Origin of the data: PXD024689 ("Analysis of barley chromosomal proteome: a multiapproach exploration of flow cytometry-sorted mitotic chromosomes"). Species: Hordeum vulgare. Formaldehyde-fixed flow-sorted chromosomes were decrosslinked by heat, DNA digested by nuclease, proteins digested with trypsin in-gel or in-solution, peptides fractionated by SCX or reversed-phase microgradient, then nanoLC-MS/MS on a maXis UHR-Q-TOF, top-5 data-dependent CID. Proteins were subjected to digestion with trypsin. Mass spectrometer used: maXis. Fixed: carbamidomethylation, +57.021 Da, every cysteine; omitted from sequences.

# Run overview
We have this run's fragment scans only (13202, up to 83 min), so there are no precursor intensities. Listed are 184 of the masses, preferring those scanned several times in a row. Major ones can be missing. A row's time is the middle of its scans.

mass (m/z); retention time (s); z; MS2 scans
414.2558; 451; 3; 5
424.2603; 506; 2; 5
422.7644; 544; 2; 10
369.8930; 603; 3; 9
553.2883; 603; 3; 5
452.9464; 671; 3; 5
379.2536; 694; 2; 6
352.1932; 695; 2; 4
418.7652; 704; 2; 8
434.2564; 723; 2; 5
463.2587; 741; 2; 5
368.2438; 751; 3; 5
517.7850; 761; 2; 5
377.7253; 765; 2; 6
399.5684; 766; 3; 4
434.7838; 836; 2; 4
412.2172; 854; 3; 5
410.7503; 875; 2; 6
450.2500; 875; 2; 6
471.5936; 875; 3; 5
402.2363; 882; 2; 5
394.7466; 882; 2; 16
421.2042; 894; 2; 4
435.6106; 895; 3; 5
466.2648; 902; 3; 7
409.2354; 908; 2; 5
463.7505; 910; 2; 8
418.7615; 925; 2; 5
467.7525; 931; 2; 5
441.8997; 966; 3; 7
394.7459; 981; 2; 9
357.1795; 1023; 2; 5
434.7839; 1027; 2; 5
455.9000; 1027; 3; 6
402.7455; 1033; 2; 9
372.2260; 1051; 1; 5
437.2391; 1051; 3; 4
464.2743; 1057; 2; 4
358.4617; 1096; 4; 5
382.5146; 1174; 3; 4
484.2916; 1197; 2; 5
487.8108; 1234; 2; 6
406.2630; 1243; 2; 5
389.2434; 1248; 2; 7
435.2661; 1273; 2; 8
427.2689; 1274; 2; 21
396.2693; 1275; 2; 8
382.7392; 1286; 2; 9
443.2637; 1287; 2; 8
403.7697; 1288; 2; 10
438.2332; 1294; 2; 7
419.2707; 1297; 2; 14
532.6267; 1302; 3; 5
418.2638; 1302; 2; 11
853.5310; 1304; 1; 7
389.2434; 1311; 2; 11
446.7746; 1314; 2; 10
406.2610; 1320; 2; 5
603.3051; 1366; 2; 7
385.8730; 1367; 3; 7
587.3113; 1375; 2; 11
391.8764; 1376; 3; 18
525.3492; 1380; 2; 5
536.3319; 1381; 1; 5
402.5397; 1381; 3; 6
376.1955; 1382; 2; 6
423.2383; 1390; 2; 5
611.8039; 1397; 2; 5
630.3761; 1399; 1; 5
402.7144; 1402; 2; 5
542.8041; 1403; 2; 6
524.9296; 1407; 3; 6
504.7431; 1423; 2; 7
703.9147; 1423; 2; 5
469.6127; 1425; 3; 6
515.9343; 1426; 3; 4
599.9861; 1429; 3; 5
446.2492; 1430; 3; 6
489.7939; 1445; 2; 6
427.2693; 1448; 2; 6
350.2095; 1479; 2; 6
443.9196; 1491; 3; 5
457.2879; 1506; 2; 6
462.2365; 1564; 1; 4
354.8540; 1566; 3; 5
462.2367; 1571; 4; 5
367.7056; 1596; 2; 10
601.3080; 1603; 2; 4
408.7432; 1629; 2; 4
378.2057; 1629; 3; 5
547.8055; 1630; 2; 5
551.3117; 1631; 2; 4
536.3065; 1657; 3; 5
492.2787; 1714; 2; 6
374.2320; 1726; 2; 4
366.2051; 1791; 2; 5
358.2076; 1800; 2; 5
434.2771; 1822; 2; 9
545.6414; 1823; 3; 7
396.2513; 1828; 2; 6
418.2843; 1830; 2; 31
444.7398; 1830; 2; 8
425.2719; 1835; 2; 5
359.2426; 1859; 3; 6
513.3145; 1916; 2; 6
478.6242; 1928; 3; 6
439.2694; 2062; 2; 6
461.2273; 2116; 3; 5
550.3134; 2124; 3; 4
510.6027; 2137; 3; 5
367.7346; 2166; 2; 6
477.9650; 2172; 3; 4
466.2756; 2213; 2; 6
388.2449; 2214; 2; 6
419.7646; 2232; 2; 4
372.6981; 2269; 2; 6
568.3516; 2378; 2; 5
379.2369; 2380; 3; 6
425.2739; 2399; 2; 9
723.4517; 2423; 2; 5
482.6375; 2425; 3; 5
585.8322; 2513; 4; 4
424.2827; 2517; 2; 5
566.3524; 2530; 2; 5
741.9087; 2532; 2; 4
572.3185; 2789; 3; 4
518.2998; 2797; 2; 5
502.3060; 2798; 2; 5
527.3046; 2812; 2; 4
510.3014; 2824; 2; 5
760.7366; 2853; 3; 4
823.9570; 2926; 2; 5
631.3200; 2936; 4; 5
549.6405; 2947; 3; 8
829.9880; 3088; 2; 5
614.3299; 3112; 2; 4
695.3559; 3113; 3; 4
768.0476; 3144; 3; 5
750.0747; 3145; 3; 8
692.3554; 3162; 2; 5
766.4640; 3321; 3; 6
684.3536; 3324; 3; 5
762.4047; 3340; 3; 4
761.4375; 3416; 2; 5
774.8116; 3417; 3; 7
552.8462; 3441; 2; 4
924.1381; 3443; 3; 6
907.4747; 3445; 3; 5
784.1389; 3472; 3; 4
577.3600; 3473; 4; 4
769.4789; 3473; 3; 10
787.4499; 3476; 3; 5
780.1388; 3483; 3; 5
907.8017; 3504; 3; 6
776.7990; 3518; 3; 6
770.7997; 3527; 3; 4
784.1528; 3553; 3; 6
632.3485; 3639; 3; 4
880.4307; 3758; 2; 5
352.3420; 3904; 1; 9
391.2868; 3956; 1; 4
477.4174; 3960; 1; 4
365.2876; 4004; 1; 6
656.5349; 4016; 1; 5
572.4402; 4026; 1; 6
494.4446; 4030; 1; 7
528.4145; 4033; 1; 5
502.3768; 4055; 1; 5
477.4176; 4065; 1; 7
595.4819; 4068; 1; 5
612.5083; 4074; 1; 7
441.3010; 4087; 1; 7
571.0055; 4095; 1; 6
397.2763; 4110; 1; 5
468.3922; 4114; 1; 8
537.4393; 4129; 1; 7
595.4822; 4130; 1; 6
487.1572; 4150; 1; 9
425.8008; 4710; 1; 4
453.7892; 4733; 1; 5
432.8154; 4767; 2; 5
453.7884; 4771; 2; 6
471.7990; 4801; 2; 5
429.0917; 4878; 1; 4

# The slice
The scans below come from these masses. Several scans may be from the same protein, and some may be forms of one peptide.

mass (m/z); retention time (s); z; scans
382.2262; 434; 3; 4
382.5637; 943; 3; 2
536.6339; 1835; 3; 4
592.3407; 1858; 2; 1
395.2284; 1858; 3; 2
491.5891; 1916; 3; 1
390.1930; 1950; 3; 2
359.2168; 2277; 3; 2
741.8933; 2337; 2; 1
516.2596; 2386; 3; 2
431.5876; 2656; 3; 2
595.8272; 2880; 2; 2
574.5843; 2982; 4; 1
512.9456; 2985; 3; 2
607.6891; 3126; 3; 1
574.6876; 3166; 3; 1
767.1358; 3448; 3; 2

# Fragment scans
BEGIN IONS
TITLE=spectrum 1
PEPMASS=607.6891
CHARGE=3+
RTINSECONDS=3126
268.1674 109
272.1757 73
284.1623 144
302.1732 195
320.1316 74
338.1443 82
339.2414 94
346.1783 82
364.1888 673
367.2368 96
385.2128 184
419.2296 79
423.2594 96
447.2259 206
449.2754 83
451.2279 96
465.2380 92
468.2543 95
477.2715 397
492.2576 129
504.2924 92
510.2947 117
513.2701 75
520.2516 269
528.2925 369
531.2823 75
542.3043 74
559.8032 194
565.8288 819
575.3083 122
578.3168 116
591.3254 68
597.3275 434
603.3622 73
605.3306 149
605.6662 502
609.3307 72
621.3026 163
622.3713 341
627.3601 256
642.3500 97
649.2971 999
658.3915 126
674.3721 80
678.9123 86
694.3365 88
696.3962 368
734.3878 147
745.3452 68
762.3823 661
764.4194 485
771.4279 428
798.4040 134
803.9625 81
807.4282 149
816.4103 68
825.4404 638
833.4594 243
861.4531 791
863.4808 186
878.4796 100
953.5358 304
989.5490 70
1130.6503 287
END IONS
Proposed peptides:
- TLSYILPGLVHVGAQPR, 99%
Peak assignments:
* 272.1757 = y2
* 528.2925 = y5
* 627.3601 = y6
* 764.4194 = y7
* 1130.6503 = y11
* 565.8288 = y11^2+
* 622.3713 = y12^2+
* 678.9123 = y13^2+
* 803.9625 = y15^2+
* 302.1732 = b3
* 465.2380 = b4
* 578.3168 = b5
* 284.1623 = b3-H2O
* 447.2259 = b4-H2O
* 268.1674 = internal-LPG
* 346.1783 = internal-LSY-H2O
* 364.1888 = internal-LSY
* 367.2368 = internal-PGLV
* 477.2715 = internal-LSYI
* 504.2924 = internal-PGLVH
* 603.3622 = internal-PGLVHV

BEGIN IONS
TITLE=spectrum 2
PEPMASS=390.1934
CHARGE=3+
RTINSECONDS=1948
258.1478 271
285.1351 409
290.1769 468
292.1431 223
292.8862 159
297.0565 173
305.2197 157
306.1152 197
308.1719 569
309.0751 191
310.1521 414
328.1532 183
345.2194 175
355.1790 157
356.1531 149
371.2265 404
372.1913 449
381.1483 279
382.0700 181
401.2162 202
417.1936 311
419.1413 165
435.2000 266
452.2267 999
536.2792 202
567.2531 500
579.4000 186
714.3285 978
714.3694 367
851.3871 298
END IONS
Proposed peptides:
- FAVHFDGYGR, 90%
Peak assignments:
* 452.2267 = y4
* 567.2531 = y5
* 714.3285 = y6
* 851.3871 = y7
* 435.2000 = y4-NH3
* 417.1936 = y7-H2O^2+
* 308.1719 = internal-AVH

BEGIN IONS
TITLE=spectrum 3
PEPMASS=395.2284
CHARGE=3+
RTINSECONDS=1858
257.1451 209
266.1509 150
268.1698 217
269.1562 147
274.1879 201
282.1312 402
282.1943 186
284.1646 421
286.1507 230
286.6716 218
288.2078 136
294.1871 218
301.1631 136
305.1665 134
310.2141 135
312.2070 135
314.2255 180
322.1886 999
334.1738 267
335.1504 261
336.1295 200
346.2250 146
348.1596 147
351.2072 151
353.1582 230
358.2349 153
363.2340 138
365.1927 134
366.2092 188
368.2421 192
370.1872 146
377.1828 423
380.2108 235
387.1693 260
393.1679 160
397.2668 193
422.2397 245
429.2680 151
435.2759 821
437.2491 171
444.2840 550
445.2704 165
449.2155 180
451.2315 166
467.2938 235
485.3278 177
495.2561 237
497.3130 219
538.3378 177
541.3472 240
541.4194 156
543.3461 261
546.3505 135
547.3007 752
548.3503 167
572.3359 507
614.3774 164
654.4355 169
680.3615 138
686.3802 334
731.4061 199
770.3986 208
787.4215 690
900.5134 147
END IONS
Proposed peptides:
- SPVITNHLFR, 99%
Peak assignments:
* 322.1886 = y2
* 435.2759 = y3
* 572.3359 = y4
* 286.6716 = y4^2+
* 686.3802 = y5
* 787.4215 = y6
* 900.5134 = y7
* 284.1646 = b3
* 305.1665 = y2-NH3
* 770.3986 = y6-NH3
* 266.1509 = b3-H2O
* 310.2141 = internal-PVI
* 335.1504 = internal-TNH-H2O
* 353.1582 = internal-TNH

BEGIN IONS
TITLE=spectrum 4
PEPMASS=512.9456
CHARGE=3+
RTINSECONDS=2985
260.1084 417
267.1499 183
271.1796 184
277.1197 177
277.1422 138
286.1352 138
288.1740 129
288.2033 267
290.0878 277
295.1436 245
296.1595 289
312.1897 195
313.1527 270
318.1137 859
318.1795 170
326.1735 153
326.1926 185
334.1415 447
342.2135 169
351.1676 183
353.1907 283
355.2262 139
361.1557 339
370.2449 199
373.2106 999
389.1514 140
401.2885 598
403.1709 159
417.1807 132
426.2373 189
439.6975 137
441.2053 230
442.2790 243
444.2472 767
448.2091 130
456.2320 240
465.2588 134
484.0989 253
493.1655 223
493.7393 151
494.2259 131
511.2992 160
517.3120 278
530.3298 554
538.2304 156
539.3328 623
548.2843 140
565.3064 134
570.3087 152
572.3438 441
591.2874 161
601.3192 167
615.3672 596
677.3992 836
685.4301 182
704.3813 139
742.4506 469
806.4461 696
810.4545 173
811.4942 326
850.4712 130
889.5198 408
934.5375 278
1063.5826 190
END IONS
Proposed peptides:
- MQTLEKEFELLR, 99%
Peak assignments:
* 288.2033 = y2
* 401.2885 = y3
* 530.3298 = y4
* 677.3992 = y5
* 806.4461 = y6
* 934.5375 = y7
* 1063.5826 = y8
* 260.1084 = b2
* 361.1557 = b3
* 271.1796 = y2-NH3
* 456.2320 = b4-H2O

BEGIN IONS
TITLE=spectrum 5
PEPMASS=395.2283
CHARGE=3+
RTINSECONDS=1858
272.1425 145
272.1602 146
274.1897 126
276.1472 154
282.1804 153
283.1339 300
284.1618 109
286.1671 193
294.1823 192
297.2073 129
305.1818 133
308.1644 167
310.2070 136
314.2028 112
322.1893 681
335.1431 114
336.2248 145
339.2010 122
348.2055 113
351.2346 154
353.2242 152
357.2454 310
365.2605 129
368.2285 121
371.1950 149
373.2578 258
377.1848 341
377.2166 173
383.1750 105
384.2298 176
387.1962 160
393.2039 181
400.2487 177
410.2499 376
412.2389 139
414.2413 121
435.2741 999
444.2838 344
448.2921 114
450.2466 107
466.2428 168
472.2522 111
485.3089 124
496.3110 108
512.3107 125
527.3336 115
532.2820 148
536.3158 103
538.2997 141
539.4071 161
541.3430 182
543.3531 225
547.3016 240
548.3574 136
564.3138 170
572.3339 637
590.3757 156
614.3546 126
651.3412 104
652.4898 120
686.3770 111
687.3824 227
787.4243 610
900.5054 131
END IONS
The same precursor as scan 3 and at about the same time. Recurring here: scan 3's b3, y2, y3, y4, y5, y6 and y7.
Proposed peptides:
- SPVITNHLFR, 99%
Peak assignments:
* 322.1893 = y2
* 435.2741 = y3
* 572.3339 = y4
* 686.3770 = y5
* 787.4243 = y6
* 900.5054 = y7
* 284.1618 = b3
* 466.2428 = internal-ITNH

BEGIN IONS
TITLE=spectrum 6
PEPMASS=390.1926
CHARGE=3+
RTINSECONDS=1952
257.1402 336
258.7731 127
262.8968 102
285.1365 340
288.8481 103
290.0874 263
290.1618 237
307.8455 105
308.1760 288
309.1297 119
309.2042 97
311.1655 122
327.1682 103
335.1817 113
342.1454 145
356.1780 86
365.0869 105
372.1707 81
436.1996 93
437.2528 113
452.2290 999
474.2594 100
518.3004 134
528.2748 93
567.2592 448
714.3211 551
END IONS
The same precursor as scan 2 and at about the same time. Recurring here: scan 2's y4, y5 and y6.
Proposed peptides:
- FAVHFDGYGR, 90%
Peak assignments:
* 452.2290 = y4
* 567.2592 = y5
* 714.3211 = y6

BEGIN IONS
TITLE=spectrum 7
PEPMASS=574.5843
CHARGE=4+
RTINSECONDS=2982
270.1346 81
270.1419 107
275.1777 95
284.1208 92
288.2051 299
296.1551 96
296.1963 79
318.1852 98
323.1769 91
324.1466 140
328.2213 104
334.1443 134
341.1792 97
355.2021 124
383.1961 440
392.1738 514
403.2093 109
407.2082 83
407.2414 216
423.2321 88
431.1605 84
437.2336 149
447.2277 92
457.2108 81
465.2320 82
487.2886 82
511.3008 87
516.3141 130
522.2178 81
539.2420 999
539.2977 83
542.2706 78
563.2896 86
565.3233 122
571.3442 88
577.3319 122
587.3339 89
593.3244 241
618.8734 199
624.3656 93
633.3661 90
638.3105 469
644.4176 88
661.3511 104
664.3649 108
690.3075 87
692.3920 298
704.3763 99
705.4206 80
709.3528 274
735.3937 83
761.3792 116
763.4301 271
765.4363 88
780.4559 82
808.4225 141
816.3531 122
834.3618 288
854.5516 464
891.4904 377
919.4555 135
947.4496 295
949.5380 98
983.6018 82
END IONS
Proposed peptides:
- GVLHWVAQPAPGVEPLKVEIR, 99%
Peak assignments:
* 288.2051 = y2
* 516.3141 = y4
* 644.4176 = y5
* 854.5516 = y7
* 983.6018 = y8
* 618.8734 = y11^2+
* 407.2414 = b4
* 593.3244 = b5
* 692.3920 = b6
* 763.4301 = b7
* 891.4904 = b8
* 383.1961 = internal-PGVE
* 437.2336 = internal-LHW

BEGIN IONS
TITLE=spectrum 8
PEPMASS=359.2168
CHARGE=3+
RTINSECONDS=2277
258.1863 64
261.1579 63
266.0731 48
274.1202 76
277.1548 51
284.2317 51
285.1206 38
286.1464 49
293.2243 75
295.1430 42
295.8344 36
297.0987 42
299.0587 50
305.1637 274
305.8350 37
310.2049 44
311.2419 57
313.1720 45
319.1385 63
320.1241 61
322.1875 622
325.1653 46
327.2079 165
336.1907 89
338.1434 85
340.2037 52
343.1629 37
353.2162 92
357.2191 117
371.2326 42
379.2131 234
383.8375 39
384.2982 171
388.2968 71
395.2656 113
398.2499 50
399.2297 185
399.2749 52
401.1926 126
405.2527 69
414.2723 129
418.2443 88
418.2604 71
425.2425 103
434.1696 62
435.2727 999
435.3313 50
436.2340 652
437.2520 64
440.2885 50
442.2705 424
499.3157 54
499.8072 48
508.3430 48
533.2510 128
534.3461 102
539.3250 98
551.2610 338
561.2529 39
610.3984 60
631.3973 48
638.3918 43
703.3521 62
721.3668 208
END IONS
Proposed peptides: unidentified

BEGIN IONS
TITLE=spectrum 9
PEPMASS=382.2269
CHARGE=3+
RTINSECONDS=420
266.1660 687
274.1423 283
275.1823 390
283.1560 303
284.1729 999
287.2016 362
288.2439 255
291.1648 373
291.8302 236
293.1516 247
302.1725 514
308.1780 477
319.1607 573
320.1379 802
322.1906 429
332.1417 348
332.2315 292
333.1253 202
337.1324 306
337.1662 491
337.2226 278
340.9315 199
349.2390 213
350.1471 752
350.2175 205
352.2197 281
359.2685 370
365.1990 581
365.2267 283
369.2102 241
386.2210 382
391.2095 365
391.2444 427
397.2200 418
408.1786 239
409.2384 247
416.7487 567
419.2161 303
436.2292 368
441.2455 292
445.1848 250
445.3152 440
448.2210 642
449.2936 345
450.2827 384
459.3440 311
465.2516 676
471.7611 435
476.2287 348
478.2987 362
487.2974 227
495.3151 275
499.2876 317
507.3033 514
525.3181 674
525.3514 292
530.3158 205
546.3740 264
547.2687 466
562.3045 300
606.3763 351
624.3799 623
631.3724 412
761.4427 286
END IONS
Proposed peptides:
- ALQAHVGAIHK, 75%
- anything else, 25%
Peak assignments:
* 284.1729 = y2
* 525.3181 = y5
* 624.3799 = y6
* 761.4427 = y7
* 416.7487 = y8^2+
* 450.2827 = y4-H2O

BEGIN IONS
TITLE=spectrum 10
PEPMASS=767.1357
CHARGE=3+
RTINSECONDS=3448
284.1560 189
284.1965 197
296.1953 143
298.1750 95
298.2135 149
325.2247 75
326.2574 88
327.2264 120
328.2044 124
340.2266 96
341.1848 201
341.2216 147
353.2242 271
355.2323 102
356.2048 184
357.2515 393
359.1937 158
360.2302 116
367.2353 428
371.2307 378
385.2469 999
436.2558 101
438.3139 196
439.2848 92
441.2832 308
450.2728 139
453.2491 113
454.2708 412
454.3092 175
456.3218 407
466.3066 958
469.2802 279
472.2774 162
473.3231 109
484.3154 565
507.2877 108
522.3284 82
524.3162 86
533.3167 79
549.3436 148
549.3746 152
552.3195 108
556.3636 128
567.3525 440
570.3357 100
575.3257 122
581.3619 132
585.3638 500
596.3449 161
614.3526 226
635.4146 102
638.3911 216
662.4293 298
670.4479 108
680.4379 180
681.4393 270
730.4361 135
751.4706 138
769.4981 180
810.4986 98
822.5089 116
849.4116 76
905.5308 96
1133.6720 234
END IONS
Proposed peptides:
- LLGTVTIAAGGVLPNIHTTLLPK, 90%
Peak assignments:
* 357.2515 = y3
* 1133.6720 = y10
* 730.4361 = y14^2+
* 284.1965 = b3
* 385.2469 = b4
* 484.3154 = b5
* 585.3638 = b6
* 340.2266 = y3-NH3
* 328.2044 = y6-NH3^2+
* 367.2353 = b4-H2O
* 466.3066 = b5-H2O
* 567.3525 = b6-H2O
* 680.4379 = b7-H2O
* 751.4706 = b8-H2O
* 822.5089 = b9-H2O
* 456.3218 = a5
* 359.1937 = internal-GTVT
* 371.2307 = internal-LGTV
* 453.2491 = internal-IHTT

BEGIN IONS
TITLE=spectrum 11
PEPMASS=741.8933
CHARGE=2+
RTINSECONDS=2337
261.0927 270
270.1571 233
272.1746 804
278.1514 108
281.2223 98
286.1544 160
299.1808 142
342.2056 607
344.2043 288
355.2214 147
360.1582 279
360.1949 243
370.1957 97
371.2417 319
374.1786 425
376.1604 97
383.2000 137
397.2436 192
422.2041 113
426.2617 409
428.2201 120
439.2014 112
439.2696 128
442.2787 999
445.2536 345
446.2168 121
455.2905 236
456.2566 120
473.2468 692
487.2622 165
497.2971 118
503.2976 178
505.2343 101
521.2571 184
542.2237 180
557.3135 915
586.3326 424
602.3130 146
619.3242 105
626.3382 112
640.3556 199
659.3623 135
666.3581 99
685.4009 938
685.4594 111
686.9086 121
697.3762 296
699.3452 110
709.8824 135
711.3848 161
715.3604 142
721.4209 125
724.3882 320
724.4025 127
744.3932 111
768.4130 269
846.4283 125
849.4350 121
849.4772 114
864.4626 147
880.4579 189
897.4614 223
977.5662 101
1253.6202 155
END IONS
Proposed peptides:
- LIDMLEAGHTNLR, 99%
Peak assignments:
* 503.2976 = y4
* 640.3556 = y5
* 697.3762 = y6
* 768.4130 = y7
* 897.4614 = y8
* 342.2056 = b3
* 473.2468 = b4
* 586.3326 = b5
* 445.2536 = a4

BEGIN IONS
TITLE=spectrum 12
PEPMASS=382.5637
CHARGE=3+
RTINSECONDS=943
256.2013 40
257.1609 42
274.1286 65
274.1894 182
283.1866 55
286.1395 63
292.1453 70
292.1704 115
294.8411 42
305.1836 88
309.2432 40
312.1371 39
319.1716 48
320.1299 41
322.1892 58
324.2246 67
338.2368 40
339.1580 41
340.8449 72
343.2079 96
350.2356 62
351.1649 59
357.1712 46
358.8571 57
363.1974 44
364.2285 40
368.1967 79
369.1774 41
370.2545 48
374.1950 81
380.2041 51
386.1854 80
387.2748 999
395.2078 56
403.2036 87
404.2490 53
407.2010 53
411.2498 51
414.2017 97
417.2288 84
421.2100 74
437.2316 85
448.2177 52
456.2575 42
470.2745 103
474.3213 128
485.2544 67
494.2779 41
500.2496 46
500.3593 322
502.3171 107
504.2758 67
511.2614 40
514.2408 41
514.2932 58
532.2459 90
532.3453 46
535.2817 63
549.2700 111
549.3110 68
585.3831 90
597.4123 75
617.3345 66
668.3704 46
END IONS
Proposed peptides:
- YKEQPLIVR, 99%
Peak assignments:
* 274.1894 = y2
* 387.2748 = y3
* 500.3593 = y4
* 597.4123 = y5
* 292.1704 = b2
* 421.2100 = b3
* 549.2700 = b4
* 380.2041 = b6^2+
* 257.1609 = y2-NH3
* 403.2036 = b3-H2O
* 532.2459 = b4-NH3

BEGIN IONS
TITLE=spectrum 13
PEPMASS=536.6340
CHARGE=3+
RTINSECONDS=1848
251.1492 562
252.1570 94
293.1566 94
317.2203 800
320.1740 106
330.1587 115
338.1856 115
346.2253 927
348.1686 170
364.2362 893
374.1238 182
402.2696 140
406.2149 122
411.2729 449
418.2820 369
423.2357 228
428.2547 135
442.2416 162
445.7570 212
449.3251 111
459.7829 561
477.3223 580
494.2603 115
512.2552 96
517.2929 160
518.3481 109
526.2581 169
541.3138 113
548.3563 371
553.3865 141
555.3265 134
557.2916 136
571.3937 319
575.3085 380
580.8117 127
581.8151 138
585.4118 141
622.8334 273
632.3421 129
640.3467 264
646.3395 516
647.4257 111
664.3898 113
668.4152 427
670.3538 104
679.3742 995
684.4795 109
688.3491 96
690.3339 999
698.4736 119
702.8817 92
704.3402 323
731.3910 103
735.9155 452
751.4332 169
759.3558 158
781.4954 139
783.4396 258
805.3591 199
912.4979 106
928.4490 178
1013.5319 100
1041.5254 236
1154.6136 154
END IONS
Proposed peptides:
- HLLLM(ox)APVNRGNTR, 60%
- anything else, 40%
Peak assignments:
* 622.8334 = y11^2+
* 679.3742 = y12^2+
* 735.9155 = y13^2+
* 251.1492 = b2
* 364.2362 = b3
* 477.3223 = b4
* 557.2916 = y10-H2O^2+
* 346.2253 = b3-H2O
* 449.3251 = a4

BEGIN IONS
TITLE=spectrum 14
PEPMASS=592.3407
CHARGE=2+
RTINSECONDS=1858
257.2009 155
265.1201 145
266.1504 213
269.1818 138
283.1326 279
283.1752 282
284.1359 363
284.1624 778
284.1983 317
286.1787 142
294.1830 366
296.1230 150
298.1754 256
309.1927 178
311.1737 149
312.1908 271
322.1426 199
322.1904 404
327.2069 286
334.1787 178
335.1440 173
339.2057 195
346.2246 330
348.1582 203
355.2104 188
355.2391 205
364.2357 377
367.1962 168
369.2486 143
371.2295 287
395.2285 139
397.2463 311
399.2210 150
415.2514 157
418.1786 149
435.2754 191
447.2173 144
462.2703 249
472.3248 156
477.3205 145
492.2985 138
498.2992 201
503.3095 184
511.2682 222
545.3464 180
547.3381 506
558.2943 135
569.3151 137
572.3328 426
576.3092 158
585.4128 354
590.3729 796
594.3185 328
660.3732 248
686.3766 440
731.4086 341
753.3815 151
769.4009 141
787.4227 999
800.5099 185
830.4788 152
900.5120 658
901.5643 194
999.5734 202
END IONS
The same neutral mass as scan 3, in a different charge state and at about the same time. The peaks in common include scan 3's b3, y2, y3, y4, y5, y6 and y7.
Proposed peptides:
- SPVITNHLFR, 90%
Peak assignments:
* 322.1904 = y2
* 435.2754 = y3
* 572.3328 = y4
* 686.3766 = y5
* 787.4227 = y6
* 900.5120 = y7
* 999.5734 = y8
* 284.1624 = b3
* 397.2463 = b4
* 498.2992 = b5
* 266.1504 = b3-H2O
* 594.3185 = b6-H2O

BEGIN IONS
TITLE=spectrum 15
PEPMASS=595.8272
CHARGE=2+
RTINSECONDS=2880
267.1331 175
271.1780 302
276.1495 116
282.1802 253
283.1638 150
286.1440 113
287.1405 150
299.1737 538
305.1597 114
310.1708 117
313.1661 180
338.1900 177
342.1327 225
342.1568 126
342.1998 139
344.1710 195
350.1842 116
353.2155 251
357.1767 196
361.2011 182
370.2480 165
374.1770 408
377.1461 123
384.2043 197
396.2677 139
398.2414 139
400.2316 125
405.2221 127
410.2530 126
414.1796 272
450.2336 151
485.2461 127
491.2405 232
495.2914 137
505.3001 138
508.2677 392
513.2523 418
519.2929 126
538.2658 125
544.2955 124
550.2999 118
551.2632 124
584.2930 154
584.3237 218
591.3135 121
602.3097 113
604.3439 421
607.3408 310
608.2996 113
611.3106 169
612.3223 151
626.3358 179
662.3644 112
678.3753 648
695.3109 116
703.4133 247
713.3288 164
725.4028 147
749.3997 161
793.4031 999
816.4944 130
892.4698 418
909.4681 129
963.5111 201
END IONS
Proposed peptides:
- VGAAVDAVFWR, 99%
Peak assignments:
* 361.2011 = y2
* 508.2677 = y3
* 607.3408 = y4
* 678.3753 = y5
* 793.4031 = y6
* 892.4698 = y7
* 963.5111 = y8
* 299.1737 = b4
* 398.2414 = b5
* 344.1710 = y2-NH3
* 491.2405 = y3-NH3
* 271.1780 = a4
* 370.2480 = a5
* 357.1767 = internal-AAVD

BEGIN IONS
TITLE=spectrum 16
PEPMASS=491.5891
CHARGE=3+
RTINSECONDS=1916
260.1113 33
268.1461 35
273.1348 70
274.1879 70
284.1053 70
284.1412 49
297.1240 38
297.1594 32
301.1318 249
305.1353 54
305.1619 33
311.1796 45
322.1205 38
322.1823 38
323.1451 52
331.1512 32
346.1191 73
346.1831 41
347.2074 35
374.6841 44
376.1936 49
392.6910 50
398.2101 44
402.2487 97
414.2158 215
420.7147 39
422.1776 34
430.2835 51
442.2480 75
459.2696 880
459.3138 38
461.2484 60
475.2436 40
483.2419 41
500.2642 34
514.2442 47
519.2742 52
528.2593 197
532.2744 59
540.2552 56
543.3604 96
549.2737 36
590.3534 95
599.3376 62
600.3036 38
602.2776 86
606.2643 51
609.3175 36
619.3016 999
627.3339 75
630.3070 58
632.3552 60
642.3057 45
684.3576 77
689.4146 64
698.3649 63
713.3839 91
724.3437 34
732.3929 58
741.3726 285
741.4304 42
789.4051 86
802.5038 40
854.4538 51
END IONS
Proposed peptides:
- YHINVGGLCGQVR, 99%
Peak assignments:
* 274.1879 = y2
* 402.2487 = y3
* 459.2696 = y4
* 619.3016 = y5
* 732.3929 = y6
* 789.4051 = y7
* 301.1318 = b2
* 414.2158 = b3
* 528.2593 = b4
* 627.3339 = b5
* 684.3576 = b6
* 741.3726 = b7
* 854.4538 = b8
* 442.2480 = y4-NH3
* 602.2776 = y5-NH3
* 609.3175 = b5-H2O
* 305.1619 = b5-H2O^2+
* 724.3437 = b7-NH3
* 273.1348 = a2
* 500.2642 = a4
* 599.3376 = a5
* 346.1191 = internal-CGQ

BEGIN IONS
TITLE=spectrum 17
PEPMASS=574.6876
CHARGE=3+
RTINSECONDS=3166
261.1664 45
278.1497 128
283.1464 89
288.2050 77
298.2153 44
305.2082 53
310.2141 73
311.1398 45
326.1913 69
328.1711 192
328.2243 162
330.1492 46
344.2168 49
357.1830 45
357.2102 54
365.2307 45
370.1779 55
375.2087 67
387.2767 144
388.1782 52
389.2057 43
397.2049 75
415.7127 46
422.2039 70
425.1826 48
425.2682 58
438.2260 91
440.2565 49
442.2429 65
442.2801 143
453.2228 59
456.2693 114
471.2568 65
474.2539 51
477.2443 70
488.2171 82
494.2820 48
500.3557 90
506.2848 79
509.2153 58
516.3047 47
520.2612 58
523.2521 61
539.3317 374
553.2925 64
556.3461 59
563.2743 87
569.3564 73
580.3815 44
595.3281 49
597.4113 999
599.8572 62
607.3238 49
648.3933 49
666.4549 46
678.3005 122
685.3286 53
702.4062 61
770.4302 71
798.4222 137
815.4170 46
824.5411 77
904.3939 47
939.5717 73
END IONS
Proposed peptides:
- TIIPVMKDNIPIVIR, 99%
Peak assignments:
* 288.2050 = y2
* 387.2767 = y3
* 500.3557 = y4
* 597.4113 = y5
* 824.5411 = y7
* 939.5717 = y8
* 599.8572 = y10^2+
* 328.2243 = b3
* 580.3815 = y5-NH3
* 310.2141 = b3-H2O
* 328.1711 = internal-PVM
* 456.2693 = internal-PVMK
* 471.2568 = internal-KDNI

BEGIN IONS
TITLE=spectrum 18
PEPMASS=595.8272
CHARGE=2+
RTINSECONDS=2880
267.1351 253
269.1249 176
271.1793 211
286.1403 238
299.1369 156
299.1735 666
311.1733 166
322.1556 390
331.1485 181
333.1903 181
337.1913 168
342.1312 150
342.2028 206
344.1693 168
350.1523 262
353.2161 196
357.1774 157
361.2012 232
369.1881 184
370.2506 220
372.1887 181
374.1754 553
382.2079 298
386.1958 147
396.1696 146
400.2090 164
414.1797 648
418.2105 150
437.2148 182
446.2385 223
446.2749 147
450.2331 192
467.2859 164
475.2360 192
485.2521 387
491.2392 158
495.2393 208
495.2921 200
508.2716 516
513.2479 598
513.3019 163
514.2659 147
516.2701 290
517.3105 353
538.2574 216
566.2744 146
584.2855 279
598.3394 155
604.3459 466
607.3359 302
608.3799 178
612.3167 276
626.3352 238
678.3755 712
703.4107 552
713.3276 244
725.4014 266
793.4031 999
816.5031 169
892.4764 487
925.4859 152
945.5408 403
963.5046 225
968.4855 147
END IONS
Same precursor as scan 15 and at about the same time. Shared peaks include scan 15's b4, y2, y3, y4, y5, y6, y7 and y8.
Proposed peptides:
- VGAAVDAVFWR, 99%
Peak assignments:
* 361.2012 = y2
* 508.2716 = y3
* 607.3359 = y4
* 678.3755 = y5
* 793.4031 = y6
* 892.4764 = y7
* 963.5046 = y8
* 299.1735 = b4
* 344.1693 = y2-NH3
* 491.2392 = y3-NH3
* 271.1793 = a4
* 286.1403 = internal-AVD
* 357.1774 = internal-AAVD

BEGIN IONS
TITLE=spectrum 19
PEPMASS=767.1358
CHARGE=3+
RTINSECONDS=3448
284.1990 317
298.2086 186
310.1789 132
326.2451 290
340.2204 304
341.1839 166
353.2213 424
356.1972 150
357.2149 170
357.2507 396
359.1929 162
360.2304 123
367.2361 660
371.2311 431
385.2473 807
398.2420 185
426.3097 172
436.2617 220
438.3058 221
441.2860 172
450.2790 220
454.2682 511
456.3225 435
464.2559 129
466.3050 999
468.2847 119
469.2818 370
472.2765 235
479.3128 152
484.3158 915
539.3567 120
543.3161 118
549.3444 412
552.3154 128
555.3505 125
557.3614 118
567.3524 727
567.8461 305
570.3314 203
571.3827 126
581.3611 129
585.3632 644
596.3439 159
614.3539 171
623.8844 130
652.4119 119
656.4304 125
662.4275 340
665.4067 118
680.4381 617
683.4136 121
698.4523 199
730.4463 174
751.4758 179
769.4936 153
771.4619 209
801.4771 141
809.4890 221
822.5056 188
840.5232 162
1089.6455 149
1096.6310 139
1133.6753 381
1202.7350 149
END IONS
Same precursor as scan 10 and at about the same time. Recurring here: scan 10's b3, b4, b5, b6, y3, y10 and y14^2+.
Proposed peptides:
- LLGTVTIAAGGVLPNIHTTLLPK, 99%
Peak assignments:
* 357.2507 = y3
* 571.3827 = y5
* 809.4890 = y7
* 1133.6753 = y10
* 623.8844 = y11^2+
* 730.4463 = y14^2+
* 801.4771 = y16^2+
* 284.1990 = b3
* 385.2473 = b4
* 484.3158 = b5
* 585.3632 = b6
* 698.4523 = b7
* 769.4936 = b8
* 840.5232 = b9
* 340.2204 = y3-NH3
* 367.2361 = b4-H2O
* 466.3050 = b5-H2O
* 567.3524 = b6-H2O
* 680.4381 = b7-H2O
* 751.4758 = b8-H2O
* 822.5056 = b9-H2O
* 456.3225 = a5
* 357.2149 = internal-TIAA
* 359.1929 = internal-GTVT
* 371.2311 = internal-LGTV

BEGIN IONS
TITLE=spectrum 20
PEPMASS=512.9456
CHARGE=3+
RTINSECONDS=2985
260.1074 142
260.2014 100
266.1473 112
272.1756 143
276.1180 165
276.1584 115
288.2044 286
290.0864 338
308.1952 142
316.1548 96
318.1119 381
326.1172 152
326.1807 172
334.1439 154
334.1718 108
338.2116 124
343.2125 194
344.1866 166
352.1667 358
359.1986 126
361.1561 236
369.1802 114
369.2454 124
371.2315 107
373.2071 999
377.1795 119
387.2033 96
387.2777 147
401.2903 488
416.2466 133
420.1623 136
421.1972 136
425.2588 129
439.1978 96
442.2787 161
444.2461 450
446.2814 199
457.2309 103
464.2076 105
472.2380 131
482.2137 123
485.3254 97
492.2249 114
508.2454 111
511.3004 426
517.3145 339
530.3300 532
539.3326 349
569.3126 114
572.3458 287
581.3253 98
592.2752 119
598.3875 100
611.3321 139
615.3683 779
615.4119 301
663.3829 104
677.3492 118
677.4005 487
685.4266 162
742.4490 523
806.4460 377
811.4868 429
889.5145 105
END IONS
The same precursor as scan 4 and at about the same time. Recurring here: that scan's b2, b3, y2, y3, y4, y5 and y6.
Proposed peptides:
- MQTLEKEFELLR, 99%
Peak assignments:
* 288.2044 = y2
* 401.2903 = y3
* 530.3300 = y4
* 677.4005 = y5
* 806.4460 = y6
* 260.1074 = b2
* 361.1561 = b3

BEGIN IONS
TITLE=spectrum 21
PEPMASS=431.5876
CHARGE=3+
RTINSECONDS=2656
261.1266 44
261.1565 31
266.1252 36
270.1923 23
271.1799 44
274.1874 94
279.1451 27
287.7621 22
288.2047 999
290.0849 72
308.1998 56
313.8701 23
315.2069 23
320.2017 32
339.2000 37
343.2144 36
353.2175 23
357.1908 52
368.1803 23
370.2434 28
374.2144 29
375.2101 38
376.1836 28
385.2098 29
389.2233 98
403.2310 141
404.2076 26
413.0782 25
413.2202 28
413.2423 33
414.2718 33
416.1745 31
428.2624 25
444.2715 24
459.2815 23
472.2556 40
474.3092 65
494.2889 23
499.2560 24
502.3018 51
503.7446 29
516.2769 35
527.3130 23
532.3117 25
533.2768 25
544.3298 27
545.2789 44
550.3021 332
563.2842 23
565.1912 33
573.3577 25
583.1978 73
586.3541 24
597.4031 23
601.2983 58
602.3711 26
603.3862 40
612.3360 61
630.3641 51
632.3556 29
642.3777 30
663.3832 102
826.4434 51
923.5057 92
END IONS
Proposed peptides:
- M(ox)KLLQFLDLR, 90%
- M(ox)KLLQLFDLR, 5%
The peaks leave doubt about the order of one residue pair.
Peak assignments, assuming the first:
* 288.2047 = y2
* 403.2310 = y3
* 663.3832 = y5
* 573.3577 = y9^2+
* 389.2233 = b3
* 502.3018 = b4
* 630.3641 = b5
* 270.1923 = y2-H2O
* 271.1799 = y2-NH3
* 474.3092 = a4
* 602.3711 = a5

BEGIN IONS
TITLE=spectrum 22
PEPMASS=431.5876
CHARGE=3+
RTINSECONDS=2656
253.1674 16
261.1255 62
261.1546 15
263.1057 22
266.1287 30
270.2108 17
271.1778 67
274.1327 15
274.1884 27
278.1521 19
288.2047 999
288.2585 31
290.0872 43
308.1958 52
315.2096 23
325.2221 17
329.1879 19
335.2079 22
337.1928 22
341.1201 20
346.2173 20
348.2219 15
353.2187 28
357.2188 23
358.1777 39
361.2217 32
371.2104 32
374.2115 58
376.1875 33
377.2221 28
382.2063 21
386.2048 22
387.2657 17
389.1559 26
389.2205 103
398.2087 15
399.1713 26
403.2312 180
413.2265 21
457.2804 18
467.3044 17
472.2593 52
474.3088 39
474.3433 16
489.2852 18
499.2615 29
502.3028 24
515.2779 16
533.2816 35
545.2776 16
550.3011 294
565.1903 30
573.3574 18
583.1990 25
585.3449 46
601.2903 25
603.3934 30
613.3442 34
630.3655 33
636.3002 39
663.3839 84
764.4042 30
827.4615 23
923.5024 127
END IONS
Same precursor as scan 21 and at about the same time. The peaks in common include scan 21's b3, b4, b5, y2, y3, y5 and y9^2+.
Proposed peptides:
- M(ox)KLLQFLDLR, 95%
Peak assignments:
* 288.2047 = y2
* 403.2312 = y3
* 663.3839 = y5
* 573.3574 = y9^2+
* 389.2205 = b3
* 502.3028 = b4
* 630.3655 = b5
* 271.1778 = y2-NH3
* 386.2048 = y3-NH3
* 325.2221 = b3-CH4SO
* 371.2104 = b3-H2O
* 613.3442 = b5-NH3
* 474.3088 = a4
* 376.1875 = internal-FLD

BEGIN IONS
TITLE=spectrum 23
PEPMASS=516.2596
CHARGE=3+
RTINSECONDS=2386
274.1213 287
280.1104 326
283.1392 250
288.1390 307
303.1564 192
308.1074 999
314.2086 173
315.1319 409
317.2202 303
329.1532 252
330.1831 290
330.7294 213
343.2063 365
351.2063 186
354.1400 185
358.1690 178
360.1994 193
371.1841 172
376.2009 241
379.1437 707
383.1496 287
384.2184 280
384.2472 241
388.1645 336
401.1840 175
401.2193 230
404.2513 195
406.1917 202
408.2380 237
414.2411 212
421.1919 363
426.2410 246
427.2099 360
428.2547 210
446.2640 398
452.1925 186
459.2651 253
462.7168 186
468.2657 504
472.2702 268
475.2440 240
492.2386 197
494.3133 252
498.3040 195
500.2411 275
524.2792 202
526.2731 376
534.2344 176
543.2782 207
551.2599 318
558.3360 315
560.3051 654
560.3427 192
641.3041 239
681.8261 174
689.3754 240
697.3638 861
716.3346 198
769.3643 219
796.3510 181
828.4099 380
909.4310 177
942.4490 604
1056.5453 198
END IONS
Proposed peptides:
- IAFCLNMHNEAVK, 99%
Peak assignments:
* 317.2202 = y3
* 446.2640 = y4
* 560.3051 = y5
* 697.3638 = y6
* 828.4099 = y7
* 942.4490 = y8
* 681.8261 = y11^2+
* 492.2386 = b4
* 551.2599 = b9^2+
* 428.2547 = y4-H2O
* 543.2782 = y5-NH3
* 406.1917 = y7-NH3^2+
* 462.7168 = y8-H2O^2+
* 315.1319 = internal-NEA
* 379.1437 = internal-AFC
* 383.1496 = internal-NMH
* 388.1645 = internal-CLN
* 421.1919 = internal-FCL
* 452.1925 = internal-HNEA

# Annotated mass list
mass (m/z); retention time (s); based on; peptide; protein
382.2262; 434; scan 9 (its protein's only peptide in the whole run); ALQAHVGAIHK (uncertain); Glucose-6-phosphate isomerase (F2CZQ3), if the peptide is right (rests on one peptide)
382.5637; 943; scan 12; YKEQPLIVR; ACT domain-containing protein (A0A8I6YC42)
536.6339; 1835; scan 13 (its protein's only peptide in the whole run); HLLLM(ox)APVNRGNTR (uncertain); Predicted protein (F2E963), if the peptide is right (rests on one peptide)
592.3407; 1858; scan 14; SPVITNHLFR; Acetolactate synthase (F2DBX0)
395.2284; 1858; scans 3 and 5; SPVITNHLFR; Acetolactate synthase (F2DBX0)
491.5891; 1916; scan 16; YHINVGGLCGQVR; glutamine--tRNA ligase (A0A8I6X522)
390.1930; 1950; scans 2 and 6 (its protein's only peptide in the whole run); FAVHFDGYGR; RRM domain-containing protein (A0A8I7B4Q0) (rests on one peptide)
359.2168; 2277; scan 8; unassigned; -
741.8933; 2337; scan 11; LIDMLEAGHTNLR; RNA helicase (M0XA42)
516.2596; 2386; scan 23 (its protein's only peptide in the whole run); IAFCLNMHNEAVK; Predicted protein (F2D6Z8) (rests on one peptide)
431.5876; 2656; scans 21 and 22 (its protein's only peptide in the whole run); M(ox)KLLQFLDLR; Uncharacterized protein (A0A8I6Z274) (rests on one peptide)
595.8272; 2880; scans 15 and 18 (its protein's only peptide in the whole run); VGAAVDAVFWR; Predicted protein (F2DT93) (rests on one peptide)
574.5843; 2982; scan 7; GVLHWVAQPAPGVEPLKVEIR; glutamine--tRNA ligase (A0A8I6X522)
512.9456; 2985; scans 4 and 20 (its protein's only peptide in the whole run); MQTLEKEFELLR; Acyl-CoA-binding domain-containing protein (A0A8I6Y6I9) (rests on one peptide)
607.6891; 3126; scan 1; TLSYILPGLVHVGAQPR; RNA helicase (M0XA42)
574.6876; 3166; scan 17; TIIPVMKDNIPIVIR; ACT domain-containing protein (A0A8I6YC42)
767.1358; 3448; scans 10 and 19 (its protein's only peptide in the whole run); LLGTVTIAAGGVLPNIHTTLLPK; Histone H2A (A0A8I6Y8S1) (rests on one peptide)

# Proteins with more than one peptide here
- Scans 1 and 11: 2 peptides of RNA helicase (LOC123445166, M0XA42). These scans cover residues 205-221 and 288-300 of its 574 residues.
- Scans 7 and 16: 2 peptides of glutamine--tRNA ligase (LOC123442928, A0A8I6X522). These scans cover residues 149-161 and 691-711 of its 795 residues.
- Scans 12 and 17: 2 peptides of ACT domain-containing protein (LOC123399801, A0A8I6YC42). These scans cover residues 353-367 and 876-884 of its 912 residues.